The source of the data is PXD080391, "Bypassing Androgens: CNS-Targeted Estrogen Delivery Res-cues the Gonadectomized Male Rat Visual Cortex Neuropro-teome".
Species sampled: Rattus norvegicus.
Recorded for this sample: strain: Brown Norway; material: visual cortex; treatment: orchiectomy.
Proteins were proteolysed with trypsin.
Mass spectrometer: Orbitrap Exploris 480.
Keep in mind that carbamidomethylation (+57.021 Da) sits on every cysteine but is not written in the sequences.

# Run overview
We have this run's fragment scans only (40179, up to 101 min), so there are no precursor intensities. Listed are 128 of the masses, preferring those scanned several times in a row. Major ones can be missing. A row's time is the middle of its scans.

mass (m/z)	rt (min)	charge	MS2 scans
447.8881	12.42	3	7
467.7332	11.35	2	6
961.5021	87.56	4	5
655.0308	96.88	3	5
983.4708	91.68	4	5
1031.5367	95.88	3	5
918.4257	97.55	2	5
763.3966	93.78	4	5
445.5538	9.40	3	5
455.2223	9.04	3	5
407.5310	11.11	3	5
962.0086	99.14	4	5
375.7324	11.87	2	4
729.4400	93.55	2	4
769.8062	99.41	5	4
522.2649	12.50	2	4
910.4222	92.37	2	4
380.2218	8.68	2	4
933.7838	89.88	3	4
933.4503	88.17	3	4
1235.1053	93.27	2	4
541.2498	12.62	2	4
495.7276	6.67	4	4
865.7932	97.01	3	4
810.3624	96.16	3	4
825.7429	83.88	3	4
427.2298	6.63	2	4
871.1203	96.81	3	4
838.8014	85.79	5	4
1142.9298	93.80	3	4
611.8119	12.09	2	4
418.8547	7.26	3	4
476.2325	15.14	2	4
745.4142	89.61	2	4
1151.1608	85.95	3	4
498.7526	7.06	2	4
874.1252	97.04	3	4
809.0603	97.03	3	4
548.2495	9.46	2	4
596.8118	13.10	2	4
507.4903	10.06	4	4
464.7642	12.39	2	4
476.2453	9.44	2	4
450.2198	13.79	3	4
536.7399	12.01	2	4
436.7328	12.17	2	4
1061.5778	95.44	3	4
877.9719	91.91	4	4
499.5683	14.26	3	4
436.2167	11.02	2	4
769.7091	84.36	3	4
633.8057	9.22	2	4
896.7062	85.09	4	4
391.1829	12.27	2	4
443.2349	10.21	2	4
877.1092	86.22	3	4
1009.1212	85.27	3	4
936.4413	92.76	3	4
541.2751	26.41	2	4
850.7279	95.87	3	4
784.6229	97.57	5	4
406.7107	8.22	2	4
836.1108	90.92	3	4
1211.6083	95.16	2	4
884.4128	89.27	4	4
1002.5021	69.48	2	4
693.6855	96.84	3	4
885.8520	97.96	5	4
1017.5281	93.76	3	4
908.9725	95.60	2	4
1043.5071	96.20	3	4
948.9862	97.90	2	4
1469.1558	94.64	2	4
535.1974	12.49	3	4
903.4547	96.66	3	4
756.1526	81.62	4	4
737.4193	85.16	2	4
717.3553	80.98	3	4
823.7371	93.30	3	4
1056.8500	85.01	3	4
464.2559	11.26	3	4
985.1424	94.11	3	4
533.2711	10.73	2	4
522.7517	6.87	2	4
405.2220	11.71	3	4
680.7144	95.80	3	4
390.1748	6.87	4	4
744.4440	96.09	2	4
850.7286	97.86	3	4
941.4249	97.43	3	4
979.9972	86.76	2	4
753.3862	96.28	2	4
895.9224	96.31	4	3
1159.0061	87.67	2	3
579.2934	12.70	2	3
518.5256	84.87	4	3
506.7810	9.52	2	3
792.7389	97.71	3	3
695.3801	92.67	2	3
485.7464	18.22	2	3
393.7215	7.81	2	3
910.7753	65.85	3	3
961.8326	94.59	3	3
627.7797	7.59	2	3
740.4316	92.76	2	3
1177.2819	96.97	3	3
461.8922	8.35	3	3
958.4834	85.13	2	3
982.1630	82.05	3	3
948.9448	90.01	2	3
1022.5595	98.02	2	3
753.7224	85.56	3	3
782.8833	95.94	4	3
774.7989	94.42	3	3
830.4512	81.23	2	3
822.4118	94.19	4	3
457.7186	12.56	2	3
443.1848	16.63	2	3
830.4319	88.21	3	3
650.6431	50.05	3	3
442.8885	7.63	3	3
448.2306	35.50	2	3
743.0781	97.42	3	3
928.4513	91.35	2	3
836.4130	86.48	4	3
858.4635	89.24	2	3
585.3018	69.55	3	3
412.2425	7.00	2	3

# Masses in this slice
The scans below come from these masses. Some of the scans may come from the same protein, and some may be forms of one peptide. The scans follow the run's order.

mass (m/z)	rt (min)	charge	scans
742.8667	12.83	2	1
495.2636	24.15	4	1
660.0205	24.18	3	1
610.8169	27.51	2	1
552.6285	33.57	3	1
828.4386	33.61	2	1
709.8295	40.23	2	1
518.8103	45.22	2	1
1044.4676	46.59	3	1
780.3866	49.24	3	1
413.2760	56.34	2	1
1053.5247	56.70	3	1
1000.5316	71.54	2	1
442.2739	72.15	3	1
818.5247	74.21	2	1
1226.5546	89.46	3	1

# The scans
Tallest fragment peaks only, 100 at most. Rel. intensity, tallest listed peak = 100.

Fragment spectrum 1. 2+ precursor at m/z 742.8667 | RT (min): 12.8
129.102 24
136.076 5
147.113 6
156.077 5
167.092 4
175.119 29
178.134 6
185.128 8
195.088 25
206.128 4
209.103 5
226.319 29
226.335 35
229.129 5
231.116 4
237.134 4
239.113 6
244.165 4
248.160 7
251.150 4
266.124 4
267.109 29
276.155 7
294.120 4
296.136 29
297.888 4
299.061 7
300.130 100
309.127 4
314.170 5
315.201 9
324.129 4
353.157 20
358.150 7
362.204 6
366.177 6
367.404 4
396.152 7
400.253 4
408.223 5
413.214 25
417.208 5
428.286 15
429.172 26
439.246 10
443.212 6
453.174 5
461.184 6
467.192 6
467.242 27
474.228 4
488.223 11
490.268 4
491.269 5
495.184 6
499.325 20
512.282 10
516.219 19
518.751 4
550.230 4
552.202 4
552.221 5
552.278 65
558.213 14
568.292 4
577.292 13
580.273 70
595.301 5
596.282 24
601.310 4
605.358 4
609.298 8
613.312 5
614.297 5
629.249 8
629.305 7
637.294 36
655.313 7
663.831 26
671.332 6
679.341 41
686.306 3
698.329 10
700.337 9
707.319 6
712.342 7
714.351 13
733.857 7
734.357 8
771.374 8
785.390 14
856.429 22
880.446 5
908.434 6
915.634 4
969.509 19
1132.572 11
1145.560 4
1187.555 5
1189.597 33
Peak labels: 147.113 y1 +K | 248.160 y2 +T | 362.204 y3 +N | 577.292 y5 +QS | 714.351 y6 +H | 785.390 y7 +A | 856.429 y8 +A | 969.509 y9 +I | 1132.572 y10 +Y | 1189.597 y11 +G | 595.301 y11^2+ | 663.831 y12^2+ +H | 296.136 b3 +SAH | 353.157 b4 +G | 516.219 b5 +Y | 629.305 b6 +I | 700.337 b7 +A | 771.374 b8 +A | 908.434 b9 +H | 518.751 b10^2+ +Q | 129.102 y1-H2O | 655.313 y12-NH3^2+ | 488.223 a5 | 601.310 a6 | 880.446 a9 | 733.857 precursor-H2O^2+ | 734.357 precursor-NH3^2+ | 266.124 int. AHG | 358.150 int. HGY | 136.076 immonium Y
Peptide call: SAHGYIAAHQSNTK
Posterior probability: 99%

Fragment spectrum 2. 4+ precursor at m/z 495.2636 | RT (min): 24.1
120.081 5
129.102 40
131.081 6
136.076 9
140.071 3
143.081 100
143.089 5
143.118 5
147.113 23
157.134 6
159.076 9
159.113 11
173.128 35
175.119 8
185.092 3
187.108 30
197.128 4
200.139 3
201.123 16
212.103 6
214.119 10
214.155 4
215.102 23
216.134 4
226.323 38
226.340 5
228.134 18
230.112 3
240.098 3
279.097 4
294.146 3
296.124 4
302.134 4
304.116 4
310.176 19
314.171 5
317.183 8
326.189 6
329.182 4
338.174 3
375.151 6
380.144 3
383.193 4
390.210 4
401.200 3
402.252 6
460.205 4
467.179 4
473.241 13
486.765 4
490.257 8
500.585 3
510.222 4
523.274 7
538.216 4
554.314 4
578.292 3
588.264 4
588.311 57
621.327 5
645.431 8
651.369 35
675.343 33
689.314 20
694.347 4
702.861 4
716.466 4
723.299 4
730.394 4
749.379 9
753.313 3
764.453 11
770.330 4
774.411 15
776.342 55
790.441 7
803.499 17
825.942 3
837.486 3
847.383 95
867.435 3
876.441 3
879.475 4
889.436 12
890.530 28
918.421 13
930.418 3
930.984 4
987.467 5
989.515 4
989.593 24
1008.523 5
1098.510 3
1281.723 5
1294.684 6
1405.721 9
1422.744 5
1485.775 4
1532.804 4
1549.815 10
Peak labels: 147.113 y1 +K | 554.314 y5 | 651.369 y6 +P | 326.189 y6^2+ | 764.453 y7 +I | 879.475 y8 +D | 1008.523 y9 +E | 1294.684 y12 +ASK | 1422.744 y13 +Q | 228.134 b2 +VQ | 329.182 b3 +T | 129.102 y1-H2O | 1405.721 y13-NH3 | 1532.804 y14-H2O | 930.984 y17-H2O^2+ | 200.139 a2
Peptide call: VQTVQQASKEDIPGRGHK
Posterior probability: 90%
Likely also present: VDVSPTSQR, charge 2, m/z 494.76; its peaks: 175.119 y1 | 215.102 b2 | 314.171 b3 | 390.210 y3 | 401.200 b4 | 588.311 y5 | 675.343 y6 | 774.411 y7 | 889.436 y8

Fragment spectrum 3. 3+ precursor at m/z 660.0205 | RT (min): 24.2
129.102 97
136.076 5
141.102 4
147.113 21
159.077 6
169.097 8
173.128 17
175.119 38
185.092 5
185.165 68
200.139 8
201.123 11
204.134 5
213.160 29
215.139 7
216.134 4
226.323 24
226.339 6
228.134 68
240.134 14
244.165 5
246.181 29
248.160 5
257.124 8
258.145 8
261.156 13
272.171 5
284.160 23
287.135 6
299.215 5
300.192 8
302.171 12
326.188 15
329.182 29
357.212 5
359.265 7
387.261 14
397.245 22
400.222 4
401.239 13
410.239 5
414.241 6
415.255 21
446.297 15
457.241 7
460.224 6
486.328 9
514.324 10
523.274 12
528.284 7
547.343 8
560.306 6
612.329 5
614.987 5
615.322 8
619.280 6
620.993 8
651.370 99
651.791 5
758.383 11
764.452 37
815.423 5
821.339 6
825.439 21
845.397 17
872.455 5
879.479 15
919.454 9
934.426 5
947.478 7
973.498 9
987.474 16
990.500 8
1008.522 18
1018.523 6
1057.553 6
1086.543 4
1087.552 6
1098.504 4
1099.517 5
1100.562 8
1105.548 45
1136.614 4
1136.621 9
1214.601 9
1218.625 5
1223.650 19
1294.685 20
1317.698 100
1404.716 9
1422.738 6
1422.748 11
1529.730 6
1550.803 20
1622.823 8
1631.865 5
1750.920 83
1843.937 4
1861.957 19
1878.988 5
Same neutral mass as scan 2, in a different charge state and at about the same time. Recurring here: that scan's y1, y6, y6^2+, y7, y8, y9, y12 and y13.
Peak labels: 147.113 y1 +K | 651.370 y6 | 326.188 y6^2+ | 764.452 y7 +I | 879.479 y8 +D | 1008.522 y9 +E | 1136.614 y10 +K | 1223.650 y11 +S | 612.329 y11^2+ | 1294.685 y12 +A | 1422.748 y13 +Q | 1550.803 y14 +Q | 825.439 y15^2+ +V | 1750.920 y16 +T | 1878.988 y17 +Q | 228.134 b2 +VQ | 329.182 b3 +T | 1214.601 b11 | 129.102 y1-H2O | 1631.865 y15-H2O | 1861.957 y17-NH3 | 410.239 b4-H2O | 200.139 a2 | 287.135 int. QAS | 457.241 int. QTVQ
Peptide call: VQTVQQASKEDIPGRGHK
Posterior probability: 99%

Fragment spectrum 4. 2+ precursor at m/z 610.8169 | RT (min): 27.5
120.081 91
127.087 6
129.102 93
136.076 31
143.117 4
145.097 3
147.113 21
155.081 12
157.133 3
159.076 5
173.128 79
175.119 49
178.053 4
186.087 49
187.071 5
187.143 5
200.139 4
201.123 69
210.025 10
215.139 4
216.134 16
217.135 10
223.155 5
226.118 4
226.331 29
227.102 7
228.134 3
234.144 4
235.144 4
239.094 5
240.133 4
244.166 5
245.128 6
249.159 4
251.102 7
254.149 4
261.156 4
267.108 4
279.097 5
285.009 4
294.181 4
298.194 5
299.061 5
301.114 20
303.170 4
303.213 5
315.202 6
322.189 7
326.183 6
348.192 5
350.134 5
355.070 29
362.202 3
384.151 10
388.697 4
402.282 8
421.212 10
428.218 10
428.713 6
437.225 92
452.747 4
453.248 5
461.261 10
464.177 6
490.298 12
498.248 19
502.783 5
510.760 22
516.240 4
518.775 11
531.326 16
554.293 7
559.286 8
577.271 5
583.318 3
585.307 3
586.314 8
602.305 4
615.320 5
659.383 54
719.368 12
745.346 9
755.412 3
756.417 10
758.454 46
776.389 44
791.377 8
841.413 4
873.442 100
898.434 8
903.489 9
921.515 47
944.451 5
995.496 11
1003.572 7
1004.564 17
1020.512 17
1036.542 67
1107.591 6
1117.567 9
Peak labels: 147.113 y1 +K | 261.156 y2 +N | 362.202 y3 +T | 490.298 y4 +K | 719.368 y7 +GGD | 776.389 y8 +G | 388.697 y8^2+ | 873.442 y9 +P | 437.225 y9^2+ | 1020.512 y10 +F | 510.760 y10^2+ | 201.123 b2 +SI | 348.192 b3 +F | 559.286 b6 +PGG | 129.102 y1-H2O | 428.218 y9-H2O^2+ | 428.713 y9-NH3^2+ | 841.413 b9-H2O | 421.212 b9-H2O^2+ | 173.128 a2 | 602.305 precursor-NH3^2+ | 384.151 int. PGGGD | 120.081 immonium F
Peptide call: SIFPGGGDKTNK
Posterior probability: 99%

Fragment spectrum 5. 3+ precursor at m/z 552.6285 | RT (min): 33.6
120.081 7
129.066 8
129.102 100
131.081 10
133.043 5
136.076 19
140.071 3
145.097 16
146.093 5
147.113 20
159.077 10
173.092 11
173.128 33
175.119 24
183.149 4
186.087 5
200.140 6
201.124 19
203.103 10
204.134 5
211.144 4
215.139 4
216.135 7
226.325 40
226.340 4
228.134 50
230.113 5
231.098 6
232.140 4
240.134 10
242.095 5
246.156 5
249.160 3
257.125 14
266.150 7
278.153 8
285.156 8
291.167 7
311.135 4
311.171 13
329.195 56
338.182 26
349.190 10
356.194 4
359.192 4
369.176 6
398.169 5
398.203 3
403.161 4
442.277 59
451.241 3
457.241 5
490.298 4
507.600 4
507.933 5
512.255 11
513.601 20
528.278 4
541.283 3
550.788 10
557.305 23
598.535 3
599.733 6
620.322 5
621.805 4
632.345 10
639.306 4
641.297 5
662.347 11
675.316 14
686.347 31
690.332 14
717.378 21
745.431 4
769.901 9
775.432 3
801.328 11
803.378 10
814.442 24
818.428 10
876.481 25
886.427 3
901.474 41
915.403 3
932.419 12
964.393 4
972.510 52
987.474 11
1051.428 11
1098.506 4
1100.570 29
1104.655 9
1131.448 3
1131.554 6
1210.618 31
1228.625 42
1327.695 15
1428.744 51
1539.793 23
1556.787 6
Against scan 2, the neutral mass is about 322.16 Da lighter. Recurring here: scan 2's b2. Shifted by that mass: scan 2's y8 to 557.305 (y5 here), y9 to 686.347 (y6 here), y12 to 972.510 (y9 here), y13 to 1100.570 (y10 here).
Peak labels: 175.119 y1 +R | 232.140 y2 +G | 329.195 y3 +P | 442.277 y4 +I | 557.305 y5 +D | 686.347 y6 +E | 814.442 y7 +K | 901.474 y8 +S | 451.241 y8^2+ | 972.510 y9 +A | 1100.570 y10 +Q | 550.788 y10^2+ | 1228.625 y11 +Q | 1428.744 y13 +TV | 228.134 b2 +VQ | 1327.695 b12 | 1210.618 y11-H2O | 769.901 y14-H2O^2+ | 311.171 b3-H2O | 541.283 b10-H2O^2+ | 200.140 a2 | 131.081 int. AS-CO | 159.077 int. AS | 173.128 int. TV-CO | 183.149 int. IP-CO | 201.124 int. TV | 211.144 int. IP | 216.135 int. SK | 230.113 int. QT | 257.125 int. QQ | 356.194 int. VQQ | 457.241 int. QTVQ
Peptide call: VQTVQQASKEDIPGR
Posterior probability: 99%

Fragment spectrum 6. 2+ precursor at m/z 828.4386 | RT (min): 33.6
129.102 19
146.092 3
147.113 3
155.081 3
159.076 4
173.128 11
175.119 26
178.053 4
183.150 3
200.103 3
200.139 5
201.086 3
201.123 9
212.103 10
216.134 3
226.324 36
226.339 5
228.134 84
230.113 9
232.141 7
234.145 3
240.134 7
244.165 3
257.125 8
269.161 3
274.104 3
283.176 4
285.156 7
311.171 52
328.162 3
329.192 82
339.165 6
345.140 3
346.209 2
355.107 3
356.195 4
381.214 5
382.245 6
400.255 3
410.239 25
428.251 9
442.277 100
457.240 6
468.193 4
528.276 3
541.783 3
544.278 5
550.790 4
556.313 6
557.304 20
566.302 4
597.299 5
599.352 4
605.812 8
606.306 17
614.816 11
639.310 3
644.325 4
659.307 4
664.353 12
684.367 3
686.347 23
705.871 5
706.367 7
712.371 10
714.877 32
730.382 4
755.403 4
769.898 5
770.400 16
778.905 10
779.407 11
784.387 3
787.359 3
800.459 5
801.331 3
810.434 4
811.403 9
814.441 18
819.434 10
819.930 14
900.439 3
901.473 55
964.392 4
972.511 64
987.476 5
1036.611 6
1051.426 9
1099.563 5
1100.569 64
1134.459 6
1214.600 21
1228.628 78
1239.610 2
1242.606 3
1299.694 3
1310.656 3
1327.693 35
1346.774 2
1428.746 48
Same neutral mass as scan 5, at another charge and at about the same time. Shared peaks include scan 5's y6, y7, y8, y9, y10, y10^2+, y11 and y13.
Peak labels: 175.119 y1 +R | 232.141 y2 +G | 329.192 y3 +P | 442.277 y4 +I | 557.304 y5 +D | 686.347 y6 +E | 814.441 y7 +K | 901.473 y8 +S | 972.511 y9 +A | 1100.569 y10 +Q | 550.790 y10^2+ | 1228.628 y11 +Q | 614.816 y11^2+ | 1428.746 y13 +TV | 714.877 y13^2+ | 778.905 y14^2+ +Q | 228.134 b2 +VQ | 428.251 b4 +TV | 556.313 b5 +Q | 684.367 b6 +Q | 755.403 b7 +A | 1214.600 b11 | 1327.693 b12 +I | 664.353 b12^2+ | 605.812 y11-H2O^2+ | 606.306 y11-NH3^2+ | 705.871 y13-H2O^2+ | 706.367 y13-NH3^2+ | 769.898 y14-H2O^2+ | 311.171 b3-H2O | 410.239 b4-H2O | 541.783 b10-NH3^2+ | 1310.656 b12-NH3 | 200.139 a2 | 400.255 a4 | 1299.694 a12 | 819.434 precursor-H2O^2+ | 819.930 precursor-NH3^2+ | 155.081 int. PG | 159.076 int. AS | 173.128 int. TV-CO | 200.103 int. QA | 201.123 int. TV | 212.103 int. QT-H2O | 216.134 int. SK | 230.113 int. QT | 257.125 int. QQ | 328.162 int. QQA | 356.195 int. VQQ | 457.240 int. QTVQ | 779.407 y14^2+ M+1
Peptide call: VQTVQQASKEDIPGR
Posterior probability: 99%

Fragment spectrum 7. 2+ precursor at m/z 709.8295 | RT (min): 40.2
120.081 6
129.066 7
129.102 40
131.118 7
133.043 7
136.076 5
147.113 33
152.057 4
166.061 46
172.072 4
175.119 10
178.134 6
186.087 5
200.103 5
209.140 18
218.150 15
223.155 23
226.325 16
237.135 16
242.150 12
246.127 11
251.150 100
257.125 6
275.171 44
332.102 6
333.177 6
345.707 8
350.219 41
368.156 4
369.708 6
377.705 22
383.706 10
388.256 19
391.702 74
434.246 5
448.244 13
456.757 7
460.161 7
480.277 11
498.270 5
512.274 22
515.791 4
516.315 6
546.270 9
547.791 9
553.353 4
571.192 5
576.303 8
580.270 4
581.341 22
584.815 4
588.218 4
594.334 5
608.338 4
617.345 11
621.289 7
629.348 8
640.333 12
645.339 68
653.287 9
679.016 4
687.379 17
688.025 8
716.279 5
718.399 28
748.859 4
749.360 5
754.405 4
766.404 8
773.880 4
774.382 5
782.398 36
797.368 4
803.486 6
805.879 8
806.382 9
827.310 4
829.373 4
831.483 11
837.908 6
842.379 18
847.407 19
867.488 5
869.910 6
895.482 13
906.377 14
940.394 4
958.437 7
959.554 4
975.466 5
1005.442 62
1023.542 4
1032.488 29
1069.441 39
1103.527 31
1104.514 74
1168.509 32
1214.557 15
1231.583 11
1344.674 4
Peak labels: 175.119 y1 +R | 906.377 y8 | 1069.441 y9 +Y | 1168.509 y10 +V | 653.287 y11^2+ +H | 251.150 b2 +IH | 350.219 b3 +V | 842.379 y8-CH4SO | 1005.442 y9-CH4SO | 1104.514 y10-CH4SO | 621.289 y11-CH4SO^2+ | 223.155 a2 | 136.076 immonium Y
Peptide call: IHVYGYSM(+15.99)GYGR
Posterior probability: 90%

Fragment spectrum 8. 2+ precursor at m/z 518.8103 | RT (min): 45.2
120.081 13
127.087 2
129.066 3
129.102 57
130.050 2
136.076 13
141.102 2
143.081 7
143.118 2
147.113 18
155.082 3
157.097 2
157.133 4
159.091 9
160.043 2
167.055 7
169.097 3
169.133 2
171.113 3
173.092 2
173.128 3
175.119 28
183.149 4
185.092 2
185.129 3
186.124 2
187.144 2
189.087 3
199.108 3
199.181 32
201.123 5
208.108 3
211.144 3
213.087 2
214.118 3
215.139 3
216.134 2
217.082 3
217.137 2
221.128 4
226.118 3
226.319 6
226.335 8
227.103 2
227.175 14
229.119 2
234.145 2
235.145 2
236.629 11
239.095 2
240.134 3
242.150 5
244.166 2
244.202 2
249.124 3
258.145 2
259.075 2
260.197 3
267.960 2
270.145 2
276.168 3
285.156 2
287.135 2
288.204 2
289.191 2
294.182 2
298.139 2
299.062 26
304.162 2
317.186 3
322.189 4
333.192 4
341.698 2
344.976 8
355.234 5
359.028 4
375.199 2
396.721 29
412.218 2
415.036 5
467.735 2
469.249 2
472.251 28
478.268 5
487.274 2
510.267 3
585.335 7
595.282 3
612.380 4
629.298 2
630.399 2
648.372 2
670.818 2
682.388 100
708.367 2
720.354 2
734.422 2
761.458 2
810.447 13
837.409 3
Peak labels: 175.119 y1 +R | 304.162 y2 +E | 375.199 y3 +A | 472.251 y4 +P | 236.629 y4^2+ | 585.335 y5 +L | 682.388 y6 +P | 341.698 y6^2+ | 810.447 y7 +Q | 227.175 b2 +LL | 355.234 b3 +Q | 287.135 y2-NH3 | 396.721 y7-H2O^2+ | 199.181 a2 | 141.102 int. PA-CO | 169.097 int. PA | 183.149 int. PL-CO | 211.144 int. PL | 226.118 int. QP | 242.150 int. LQ | 298.139 int. PAE
Peptide call: LLQPLPAER
Posterior probability: 99%

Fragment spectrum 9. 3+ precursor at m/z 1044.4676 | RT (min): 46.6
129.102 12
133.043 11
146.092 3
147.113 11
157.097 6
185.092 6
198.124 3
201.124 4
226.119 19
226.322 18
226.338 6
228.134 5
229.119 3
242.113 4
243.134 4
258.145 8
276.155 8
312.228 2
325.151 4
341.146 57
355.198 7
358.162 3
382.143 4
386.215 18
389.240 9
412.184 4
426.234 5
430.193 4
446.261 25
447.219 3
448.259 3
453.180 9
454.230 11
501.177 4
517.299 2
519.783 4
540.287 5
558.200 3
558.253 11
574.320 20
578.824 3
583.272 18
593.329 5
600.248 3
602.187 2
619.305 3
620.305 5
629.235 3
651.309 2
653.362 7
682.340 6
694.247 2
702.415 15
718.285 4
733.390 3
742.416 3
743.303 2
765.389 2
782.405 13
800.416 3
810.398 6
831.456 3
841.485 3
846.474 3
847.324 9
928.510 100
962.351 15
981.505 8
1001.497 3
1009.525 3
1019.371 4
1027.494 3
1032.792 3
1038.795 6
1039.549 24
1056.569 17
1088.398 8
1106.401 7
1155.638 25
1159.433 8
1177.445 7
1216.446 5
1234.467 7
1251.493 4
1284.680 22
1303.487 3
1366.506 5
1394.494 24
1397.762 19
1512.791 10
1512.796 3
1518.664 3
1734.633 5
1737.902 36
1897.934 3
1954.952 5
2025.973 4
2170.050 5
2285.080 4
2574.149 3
Peak labels: 147.113 y1 +K | 276.155 y2 +E | 389.240 y3 +L | 517.299 y4 +Q | 574.320 y5 +G | 702.415 y6 +K | 831.456 y7 +E | 928.510 y8 +P | 1056.569 y9 +Q | 1155.638 y10 +V | 1284.680 y11 +E | 1397.762 y12 +L | 1512.791 y13 +D | 1737.902 y15 +PQ | 1897.934 y16 +C | 1954.952 y17 +G | 2170.050 y20 +GSA | 2285.080 y21 +D | 2574.149 y23 +CE | 185.092 b2 +PS | 242.113 b3 +G | 430.193 b5 +TS | 558.253 b6 +Q | 718.285 b7 +C | 847.324 b8 +E | 962.351 b9 +D | 1019.371 b10 +G | 1106.401 b11 +S | 1177.445 b12 +A | 1234.467 b13 +G | 1394.494 b14 +C | 1734.633 b17 +PQD | 129.102 y1-H2O | 258.145 y2-H2O | 1039.549 y9-NH3 | 519.783 y9-H2O^2+ | 325.151 b4-H2O | 412.184 b5-H2O | 1088.398 b11-H2O | 1159.433 b12-H2O | 1216.446 b13-H2O | 157.097 a2 | 1366.506 a14 | 1038.795 precursor-NH3^3+ | 198.124 int. PQ-CO | 201.124 int. DL-CO | 226.119 int. PQ | 228.134 int. VQ | 229.119 int. DL | 243.134 int. LE | 341.146 int. PQD | 355.198 int. PEK | 358.162 int. DLE | 454.230 int. PQDL | 501.177 int. CPQD | 583.272 int. PQDLE | 653.362 int. PEKGQL | 682.340 int. PQDLEV | 133.043 immonium C(cam)
Peptide call: PSGTSQCEDGSAGCPQDLEVQPEKGQLEK
Posterior probability: 99%

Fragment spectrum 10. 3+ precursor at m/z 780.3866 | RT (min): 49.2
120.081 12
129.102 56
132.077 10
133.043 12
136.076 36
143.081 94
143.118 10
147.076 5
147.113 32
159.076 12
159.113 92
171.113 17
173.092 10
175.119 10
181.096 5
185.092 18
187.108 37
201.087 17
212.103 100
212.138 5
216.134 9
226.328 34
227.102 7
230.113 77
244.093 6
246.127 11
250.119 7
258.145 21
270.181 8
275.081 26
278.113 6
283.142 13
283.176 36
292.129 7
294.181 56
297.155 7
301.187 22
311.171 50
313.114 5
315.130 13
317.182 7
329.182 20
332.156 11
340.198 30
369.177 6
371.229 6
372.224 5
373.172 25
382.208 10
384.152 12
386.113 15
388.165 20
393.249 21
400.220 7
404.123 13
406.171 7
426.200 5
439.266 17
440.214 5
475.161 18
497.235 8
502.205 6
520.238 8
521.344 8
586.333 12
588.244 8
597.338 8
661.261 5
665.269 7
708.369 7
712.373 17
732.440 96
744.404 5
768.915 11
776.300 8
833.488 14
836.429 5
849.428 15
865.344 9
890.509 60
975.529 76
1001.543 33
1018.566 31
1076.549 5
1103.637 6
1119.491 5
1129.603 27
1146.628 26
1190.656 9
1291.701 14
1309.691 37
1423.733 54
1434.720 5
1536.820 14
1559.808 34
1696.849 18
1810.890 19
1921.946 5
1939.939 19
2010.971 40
Peak labels: 147.113 y1 +K | 294.181 y2 +F | 393.249 y3 +V | 521.344 y4 +K | 732.440 y6 +PN | 833.488 y7 +T | 890.509 y8 +G | 1018.566 y9 +Q | 1146.628 y10 +Q | 1309.691 y11 +Y | 1423.733 y12 +N | 712.373 y12^2+ | 1536.820 y13 +I | 768.915 y13^2+ | 1696.849 y14 +C | 1810.890 y15 +N | 1939.939 y16 +E | 2010.971 y17 +A | 143.081 b2 +AA | 230.113 b3 +S | 329.182 b4 +V | 400.220 b5 +A | 129.102 y1-H2O | 1001.543 y9-NH3 | 1129.603 y10-NH3 | 212.103 b3-H2O | 311.171 b4-H2O | 382.208 b5-H2O | 301.187 a4 | 372.224 a5 | 143.118 int. VA-CO | 159.076 int. AS | 159.113 int. SV-CO | 171.113 int. VA | 173.092 int. AE-CO | 187.108 int. SV | 201.087 int. AE | 244.093 int. EN | 250.119 int. NY-CO | 258.145 int. ASV | 275.081 int. NC | 278.113 int. NY | 292.129 int. YQ | 315.130 int. AEN | 340.198 int. PNK | 386.113 int. ENC-H2O | 388.165 int. NCI | 404.123 int. ENC | 406.171 int. NYQ | 439.266 int. PNKV | 475.161 int. AENC | 502.205 int. NCIN | 586.333 int. PNKVF | 120.081 immonium F | 133.043 immonium C(cam) | 136.076 immonium Y
Peptide call: AASVAENCINYQQGTPNKVFK
Posterior probability: 99%

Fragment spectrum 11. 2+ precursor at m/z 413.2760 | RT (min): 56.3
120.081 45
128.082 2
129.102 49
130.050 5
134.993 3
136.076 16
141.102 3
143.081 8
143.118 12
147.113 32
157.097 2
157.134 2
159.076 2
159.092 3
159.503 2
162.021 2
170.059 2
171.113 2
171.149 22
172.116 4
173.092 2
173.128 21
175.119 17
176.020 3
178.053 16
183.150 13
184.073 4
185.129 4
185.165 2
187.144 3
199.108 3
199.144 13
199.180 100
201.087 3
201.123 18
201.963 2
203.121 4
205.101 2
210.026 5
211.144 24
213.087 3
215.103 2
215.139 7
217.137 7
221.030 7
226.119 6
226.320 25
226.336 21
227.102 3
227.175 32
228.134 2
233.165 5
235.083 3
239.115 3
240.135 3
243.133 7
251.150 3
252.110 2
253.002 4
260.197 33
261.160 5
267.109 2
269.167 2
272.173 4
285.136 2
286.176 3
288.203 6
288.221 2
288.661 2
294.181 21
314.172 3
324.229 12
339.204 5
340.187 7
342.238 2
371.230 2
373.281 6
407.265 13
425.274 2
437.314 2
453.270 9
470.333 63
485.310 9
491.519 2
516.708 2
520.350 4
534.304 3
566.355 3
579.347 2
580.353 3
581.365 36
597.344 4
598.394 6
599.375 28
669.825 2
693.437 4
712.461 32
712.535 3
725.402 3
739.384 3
Peak labels: 147.113 y1 +K | 260.197 y2 +L | 373.281 y3 +L | 470.333 y4 +P | 599.375 y5 +E | 712.461 y6 +L | 227.175 b2 +LL | 453.270 b4 +EP | 566.355 b5 +L | 129.102 y1-H2O | 581.365 y5-H2O | 199.180 a2 | 425.274 a4 | 324.229 int. PLL | 340.187 int. LEP
Peptide call: LLEPLLK
Posterior probability: 85%
Other contenders: other - 15%

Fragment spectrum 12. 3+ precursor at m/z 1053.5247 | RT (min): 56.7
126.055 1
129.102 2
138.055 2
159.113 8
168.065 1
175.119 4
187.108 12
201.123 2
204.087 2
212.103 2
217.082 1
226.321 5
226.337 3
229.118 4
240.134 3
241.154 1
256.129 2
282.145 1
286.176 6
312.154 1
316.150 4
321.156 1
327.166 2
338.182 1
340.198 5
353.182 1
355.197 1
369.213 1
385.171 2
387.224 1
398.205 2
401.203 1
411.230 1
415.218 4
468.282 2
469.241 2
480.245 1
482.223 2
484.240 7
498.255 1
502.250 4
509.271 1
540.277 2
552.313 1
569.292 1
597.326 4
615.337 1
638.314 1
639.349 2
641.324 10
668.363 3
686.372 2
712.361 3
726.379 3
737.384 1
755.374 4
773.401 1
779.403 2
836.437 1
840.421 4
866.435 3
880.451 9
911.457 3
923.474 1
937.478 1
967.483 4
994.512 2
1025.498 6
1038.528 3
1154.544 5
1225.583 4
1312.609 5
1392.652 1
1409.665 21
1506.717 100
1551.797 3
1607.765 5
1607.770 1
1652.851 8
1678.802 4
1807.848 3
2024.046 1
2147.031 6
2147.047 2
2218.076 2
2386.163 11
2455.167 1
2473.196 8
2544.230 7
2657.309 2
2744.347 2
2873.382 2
Peak labels: 175.119 y1 +R | 338.182 y2 +Y | 552.313 y4 +TL | 639.349 y5 +S | 726.379 y6 +S | 840.421 y7 +N | 911.457 y8 +A | 1025.498 y9 +N | 1154.544 y10 +E | 1225.583 y11 +A | 1312.609 y12 +S | 1409.665 y13 +P | 1506.717 y14 +P | 1607.765 y15 +T | 1678.802 y16 +A | 1807.848 y17 +E | 2147.031 y20 +PNK | 2218.076 y21 +A | 2386.163 y23 +PA | 2473.196 y24 +S | 2544.230 y25 +A | 2657.309 y26 +I | 2744.347 y27 +S | 2873.382 y28 +E | 187.108 b2 +SV | 286.176 b3 +V | 415.218 b4 +E | 502.250 b5 +S | 615.337 b6 +I | 686.372 b7 +A | 773.401 b8 +S | 1551.797 b16 | 1652.851 b17 +T | 321.156 y2-NH3 | 2455.167 y24-H2O | 484.240 b5-H2O | 597.326 b6-H2O | 668.363 b7-H2O | 923.474 b10-H2O | 994.512 b11-H2O | 159.113 a2 | 387.224 a4 | 201.123 int. SI | 212.103 int. PN | 217.082 int. ES | 229.118 int. VE | 240.134 int. PAA | 256.129 int. ASP | 282.145 int. PPS | 316.150 int. VES | 327.166 int. ASPA | 340.198 int. PNK | 353.182 int. PPSA | 369.213 int. IASP | 385.171 int. PSAE | 401.203 int. ESIA | 469.241 int. PNKE | 482.223 int. PPSAE | 540.277 int. PNKEA | 641.324 int. PNKEAT
Peptide call: SVVESIASPAAPNKEATPPSAENANSSTLYR
Posterior probability: 99%

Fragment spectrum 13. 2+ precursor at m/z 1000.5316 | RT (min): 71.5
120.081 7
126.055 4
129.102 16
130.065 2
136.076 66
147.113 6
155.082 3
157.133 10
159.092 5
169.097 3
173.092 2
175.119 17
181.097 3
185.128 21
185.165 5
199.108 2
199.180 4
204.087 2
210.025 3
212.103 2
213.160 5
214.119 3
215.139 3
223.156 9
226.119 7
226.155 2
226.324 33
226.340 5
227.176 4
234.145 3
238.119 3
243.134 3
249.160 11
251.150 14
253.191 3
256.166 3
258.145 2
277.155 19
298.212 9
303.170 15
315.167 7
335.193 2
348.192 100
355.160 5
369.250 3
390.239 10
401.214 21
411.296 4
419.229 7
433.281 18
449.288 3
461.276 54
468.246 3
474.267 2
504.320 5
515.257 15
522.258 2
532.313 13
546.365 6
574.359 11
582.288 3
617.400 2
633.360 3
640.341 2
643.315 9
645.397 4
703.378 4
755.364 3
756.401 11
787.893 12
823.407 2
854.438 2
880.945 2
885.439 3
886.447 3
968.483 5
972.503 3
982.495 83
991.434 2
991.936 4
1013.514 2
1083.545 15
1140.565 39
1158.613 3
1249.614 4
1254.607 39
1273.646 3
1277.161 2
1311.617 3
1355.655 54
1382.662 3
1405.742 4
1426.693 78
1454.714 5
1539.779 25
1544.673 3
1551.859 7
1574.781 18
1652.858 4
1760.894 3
Peak labels: 175.119 y1 +R | 401.214 y3 +PE | 515.257 y4 +N | 643.315 y5 +Q | 756.401 y6 +L | 885.439 y7 +E | 982.495 y8 +P | 1083.545 y9 +T | 1140.565 y10 +G | 1254.607 y11 +N | 1355.655 y12 +T | 1426.693 y13 +A | 1539.779 y14 +I | 1652.858 y15 +L | 185.128 b2 +AL | 348.192 b3 +Y | 461.276 b4 +L | 574.359 b5 +I | 645.397 b6 +A | 157.133 a2 | 433.281 a4 | 546.365 a5 | 617.400 a6 | 155.082 int. AT-H2O | 173.092 int. AT | 181.097 int. TP-H2O | 199.108 int. TP | 199.180 int. LI-CO | 212.103 int. NP | 215.139 int. EL-CO | 227.176 int. LI | 243.134 int. EL | 249.160 int. LY-CO | 277.155 int. LY | 298.212 int. LIA | 390.239 int. LYL | 468.246 int. PELQ | 582.288 int. PELQN | 136.076 immonium Y
Peptide call: ALYLIATNGTPELQNPER
Posterior probability: 90%

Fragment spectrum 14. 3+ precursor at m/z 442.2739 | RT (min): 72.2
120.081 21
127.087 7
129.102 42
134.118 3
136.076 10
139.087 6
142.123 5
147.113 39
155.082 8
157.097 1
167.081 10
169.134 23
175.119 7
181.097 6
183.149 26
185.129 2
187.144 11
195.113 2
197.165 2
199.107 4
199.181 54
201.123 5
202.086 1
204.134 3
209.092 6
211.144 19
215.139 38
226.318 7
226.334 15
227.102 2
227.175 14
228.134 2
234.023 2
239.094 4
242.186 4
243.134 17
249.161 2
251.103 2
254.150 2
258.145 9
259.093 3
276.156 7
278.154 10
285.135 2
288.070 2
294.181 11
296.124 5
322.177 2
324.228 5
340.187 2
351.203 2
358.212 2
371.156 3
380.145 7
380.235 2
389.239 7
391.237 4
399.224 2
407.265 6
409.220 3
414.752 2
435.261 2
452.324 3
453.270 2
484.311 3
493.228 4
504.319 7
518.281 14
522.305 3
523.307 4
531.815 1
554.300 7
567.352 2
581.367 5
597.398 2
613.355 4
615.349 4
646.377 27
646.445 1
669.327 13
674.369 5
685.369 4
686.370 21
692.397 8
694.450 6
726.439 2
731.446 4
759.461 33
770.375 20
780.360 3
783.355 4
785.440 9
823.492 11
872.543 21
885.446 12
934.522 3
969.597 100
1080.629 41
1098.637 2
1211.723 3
Relative to scan 11, the neutral mass is about 499.26 Da heavier. The peaks in common include scan 11's b2, b4 and y1. Shifted by that mass: scan 11's y2 to 759.461 (y6 here), y3 to 872.543 (y7 here), y4 to 969.597 (y8 here), y5 to 1098.637 (y9 here), y6 to 1211.723 (y10 here).
Peak labels: 147.113 y1 +K | 276.156 y2 +E | 389.239 y3 +L | 518.281 y4 +E | 646.377 y5 +K | 759.461 y6 +L | 380.235 y6^2+ | 872.543 y7 +L | 969.597 y8 +P | 1098.637 y9 +E | 1211.723 y10 +L | 227.175 b2 +LL | 453.270 b4 +EP | 129.102 y1-H2O | 258.145 y2-H2O | 1080.629 y9-H2O | 435.261 b4-H2O | 199.181 a2 | 322.177 int. LEP-H2O | 324.228 int. PLL | 340.187 int. LEP | 452.324 int. PLLK | 484.311 int. LLKE | 581.367 int. PLLKE | 694.450 int. PLLKEL
Peptide call: LLEPLLKELEK
Posterior probability: 99%

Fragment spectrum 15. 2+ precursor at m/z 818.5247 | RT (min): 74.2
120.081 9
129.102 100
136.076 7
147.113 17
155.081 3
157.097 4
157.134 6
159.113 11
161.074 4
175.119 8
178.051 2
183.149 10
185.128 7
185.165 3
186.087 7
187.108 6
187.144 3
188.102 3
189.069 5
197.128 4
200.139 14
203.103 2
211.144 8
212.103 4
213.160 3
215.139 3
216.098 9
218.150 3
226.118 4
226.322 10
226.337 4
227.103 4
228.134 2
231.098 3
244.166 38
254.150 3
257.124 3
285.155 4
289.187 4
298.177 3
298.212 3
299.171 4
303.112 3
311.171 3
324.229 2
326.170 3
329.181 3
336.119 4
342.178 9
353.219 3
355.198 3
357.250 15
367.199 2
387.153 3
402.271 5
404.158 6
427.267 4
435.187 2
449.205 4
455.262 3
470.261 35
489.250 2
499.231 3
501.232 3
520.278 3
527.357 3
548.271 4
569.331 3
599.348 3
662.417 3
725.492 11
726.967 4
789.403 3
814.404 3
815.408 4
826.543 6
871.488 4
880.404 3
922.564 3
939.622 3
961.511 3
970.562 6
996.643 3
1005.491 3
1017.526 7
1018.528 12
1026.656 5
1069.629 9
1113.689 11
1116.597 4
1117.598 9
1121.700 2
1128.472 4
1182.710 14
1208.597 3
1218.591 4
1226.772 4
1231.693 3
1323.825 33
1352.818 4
Peak labels: 147.113 y1 +K | 218.150 y2 +A | 289.187 y3 +A | 402.271 y4 +L | 725.492 y7 +PLI | 826.543 y8 +T | 939.622 y9 +L | 1026.656 y10 +S | 1113.689 y11 +S | 1226.772 y12 +L | 1323.825 y13 +P | 662.417 y13^2+ | 185.128 b2 +LA | 1121.700 b11 | 129.102 y1-H2O | 200.139 y2-H2O | 157.134 a2
Peptide call: LAKPLSSLTPLILAAK
Posterior probability: 99%
Likely also present: GVQGIIVVNTEGIPIK, charge 2, m/z 818.99; its peaks: 157.097 b2 | 285.155 b3 | 342.178 b4 | 357.250 y3 | 455.262 b5 | 527.357 y5 | 871.488 y8 | 970.562 y9 | 1069.629 y10 | 1182.710 y11 | 1352.818 y13

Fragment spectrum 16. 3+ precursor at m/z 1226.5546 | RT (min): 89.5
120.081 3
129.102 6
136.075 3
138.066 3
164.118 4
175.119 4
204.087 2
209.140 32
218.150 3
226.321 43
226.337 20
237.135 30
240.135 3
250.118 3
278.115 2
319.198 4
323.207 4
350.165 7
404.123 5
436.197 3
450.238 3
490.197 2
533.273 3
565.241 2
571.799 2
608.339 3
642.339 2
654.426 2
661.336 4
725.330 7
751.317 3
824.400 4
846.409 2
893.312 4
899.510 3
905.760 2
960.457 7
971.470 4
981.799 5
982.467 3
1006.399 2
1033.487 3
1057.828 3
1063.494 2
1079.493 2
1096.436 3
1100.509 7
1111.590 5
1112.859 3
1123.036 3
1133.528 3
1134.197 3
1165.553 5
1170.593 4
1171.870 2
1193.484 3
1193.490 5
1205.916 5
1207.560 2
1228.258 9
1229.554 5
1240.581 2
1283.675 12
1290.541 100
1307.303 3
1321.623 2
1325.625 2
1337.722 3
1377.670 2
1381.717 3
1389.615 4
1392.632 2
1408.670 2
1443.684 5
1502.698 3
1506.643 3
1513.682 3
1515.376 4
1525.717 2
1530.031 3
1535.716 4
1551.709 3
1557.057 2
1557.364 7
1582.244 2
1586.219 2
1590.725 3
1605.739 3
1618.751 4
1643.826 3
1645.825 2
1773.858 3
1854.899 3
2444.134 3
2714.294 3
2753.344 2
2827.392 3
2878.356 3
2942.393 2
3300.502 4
Peak labels: 175.119 y1 +R | 436.197 y3 +TC | 565.241 y4 +E | 751.317 y5 +W | 1096.436 y8 +SEE | 1193.490 y9 +P | 1290.541 y10 +P | 1389.615 y11 +V | 1502.698 y12 +L | 846.409 b8 | 960.457 b9 +N | 1170.593 b11 +PL | 1283.675 b12 +I | 642.339 b12^2+ | 1643.826 b15 +CSL | 1079.493 b19-H2O^2+ | 404.123 int. CQD | 490.197 int. CSLE
Peptide call: TQDGPHPINPLICSLECQDLVPPSEEWETCR
Posterior probability: 99%

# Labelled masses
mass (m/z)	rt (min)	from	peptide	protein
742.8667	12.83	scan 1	SAHGYIAAHQSNTK	Pak3
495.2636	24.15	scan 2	VQTVQQASKEDIPGRGHK	Lxn
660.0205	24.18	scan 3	VQTVQQASKEDIPGRGHK	Lxn
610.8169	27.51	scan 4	SIFPGGGDKTNK	Pak3
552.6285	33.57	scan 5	VQTVQQASKEDIPGR	Lxn
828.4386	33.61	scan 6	VQTVQQASKEDIPGR	Lxn
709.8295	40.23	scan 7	IHVYGYSM(+15.99)GYGR	Phpt1
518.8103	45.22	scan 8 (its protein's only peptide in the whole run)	LLQPLPAER	Snx15 (rests on one peptide)
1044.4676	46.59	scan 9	PSGTSQCEDGSAGCPQDLEVQPEKGQLEK	Cbs
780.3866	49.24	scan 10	AASVAENCINYQQGTPNKVFK	Lxn
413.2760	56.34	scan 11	LLEPLLK	Pdyn (or a close relative)
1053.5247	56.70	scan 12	SVVESIASPAAPNKEATPPSAENANSSTLYR	Pak3
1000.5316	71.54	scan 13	ALYLIATNGTPELQNPER	Pak3
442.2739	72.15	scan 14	LLEPLLKELEK	Pdyn
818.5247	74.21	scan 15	LAKPLSSLTPLILAAK	Pak3 (or a close relative)
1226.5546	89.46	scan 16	TQDGPHPINPLICSLECQDLVPPSEEWETCR	Pdyn

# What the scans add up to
- Scans 1, 4, 12, 13 and 15: 5 peptides of Serine/threonine-protein kinase PAK 3 (Pak3, Q62829). These scans cover residues 50-61, 146-159, 205-235, 470-487 and 521-536 of its 544 residues. 1 of the peptides could also come from a close relative.
- Scans 2, 3, 5, 6 and 10: 3 peptides of Latexin (Lxn, Q64361). These scans cover residues 14-52 of its 223 residues.
- Scans 11, 14 and 16: 3 peptides of Proenkephalin-B (Pdyn, P06300). These scans cover residues 34-64 and 99-109 of its 248 residues. 1 of the peptides could also come from a close relative.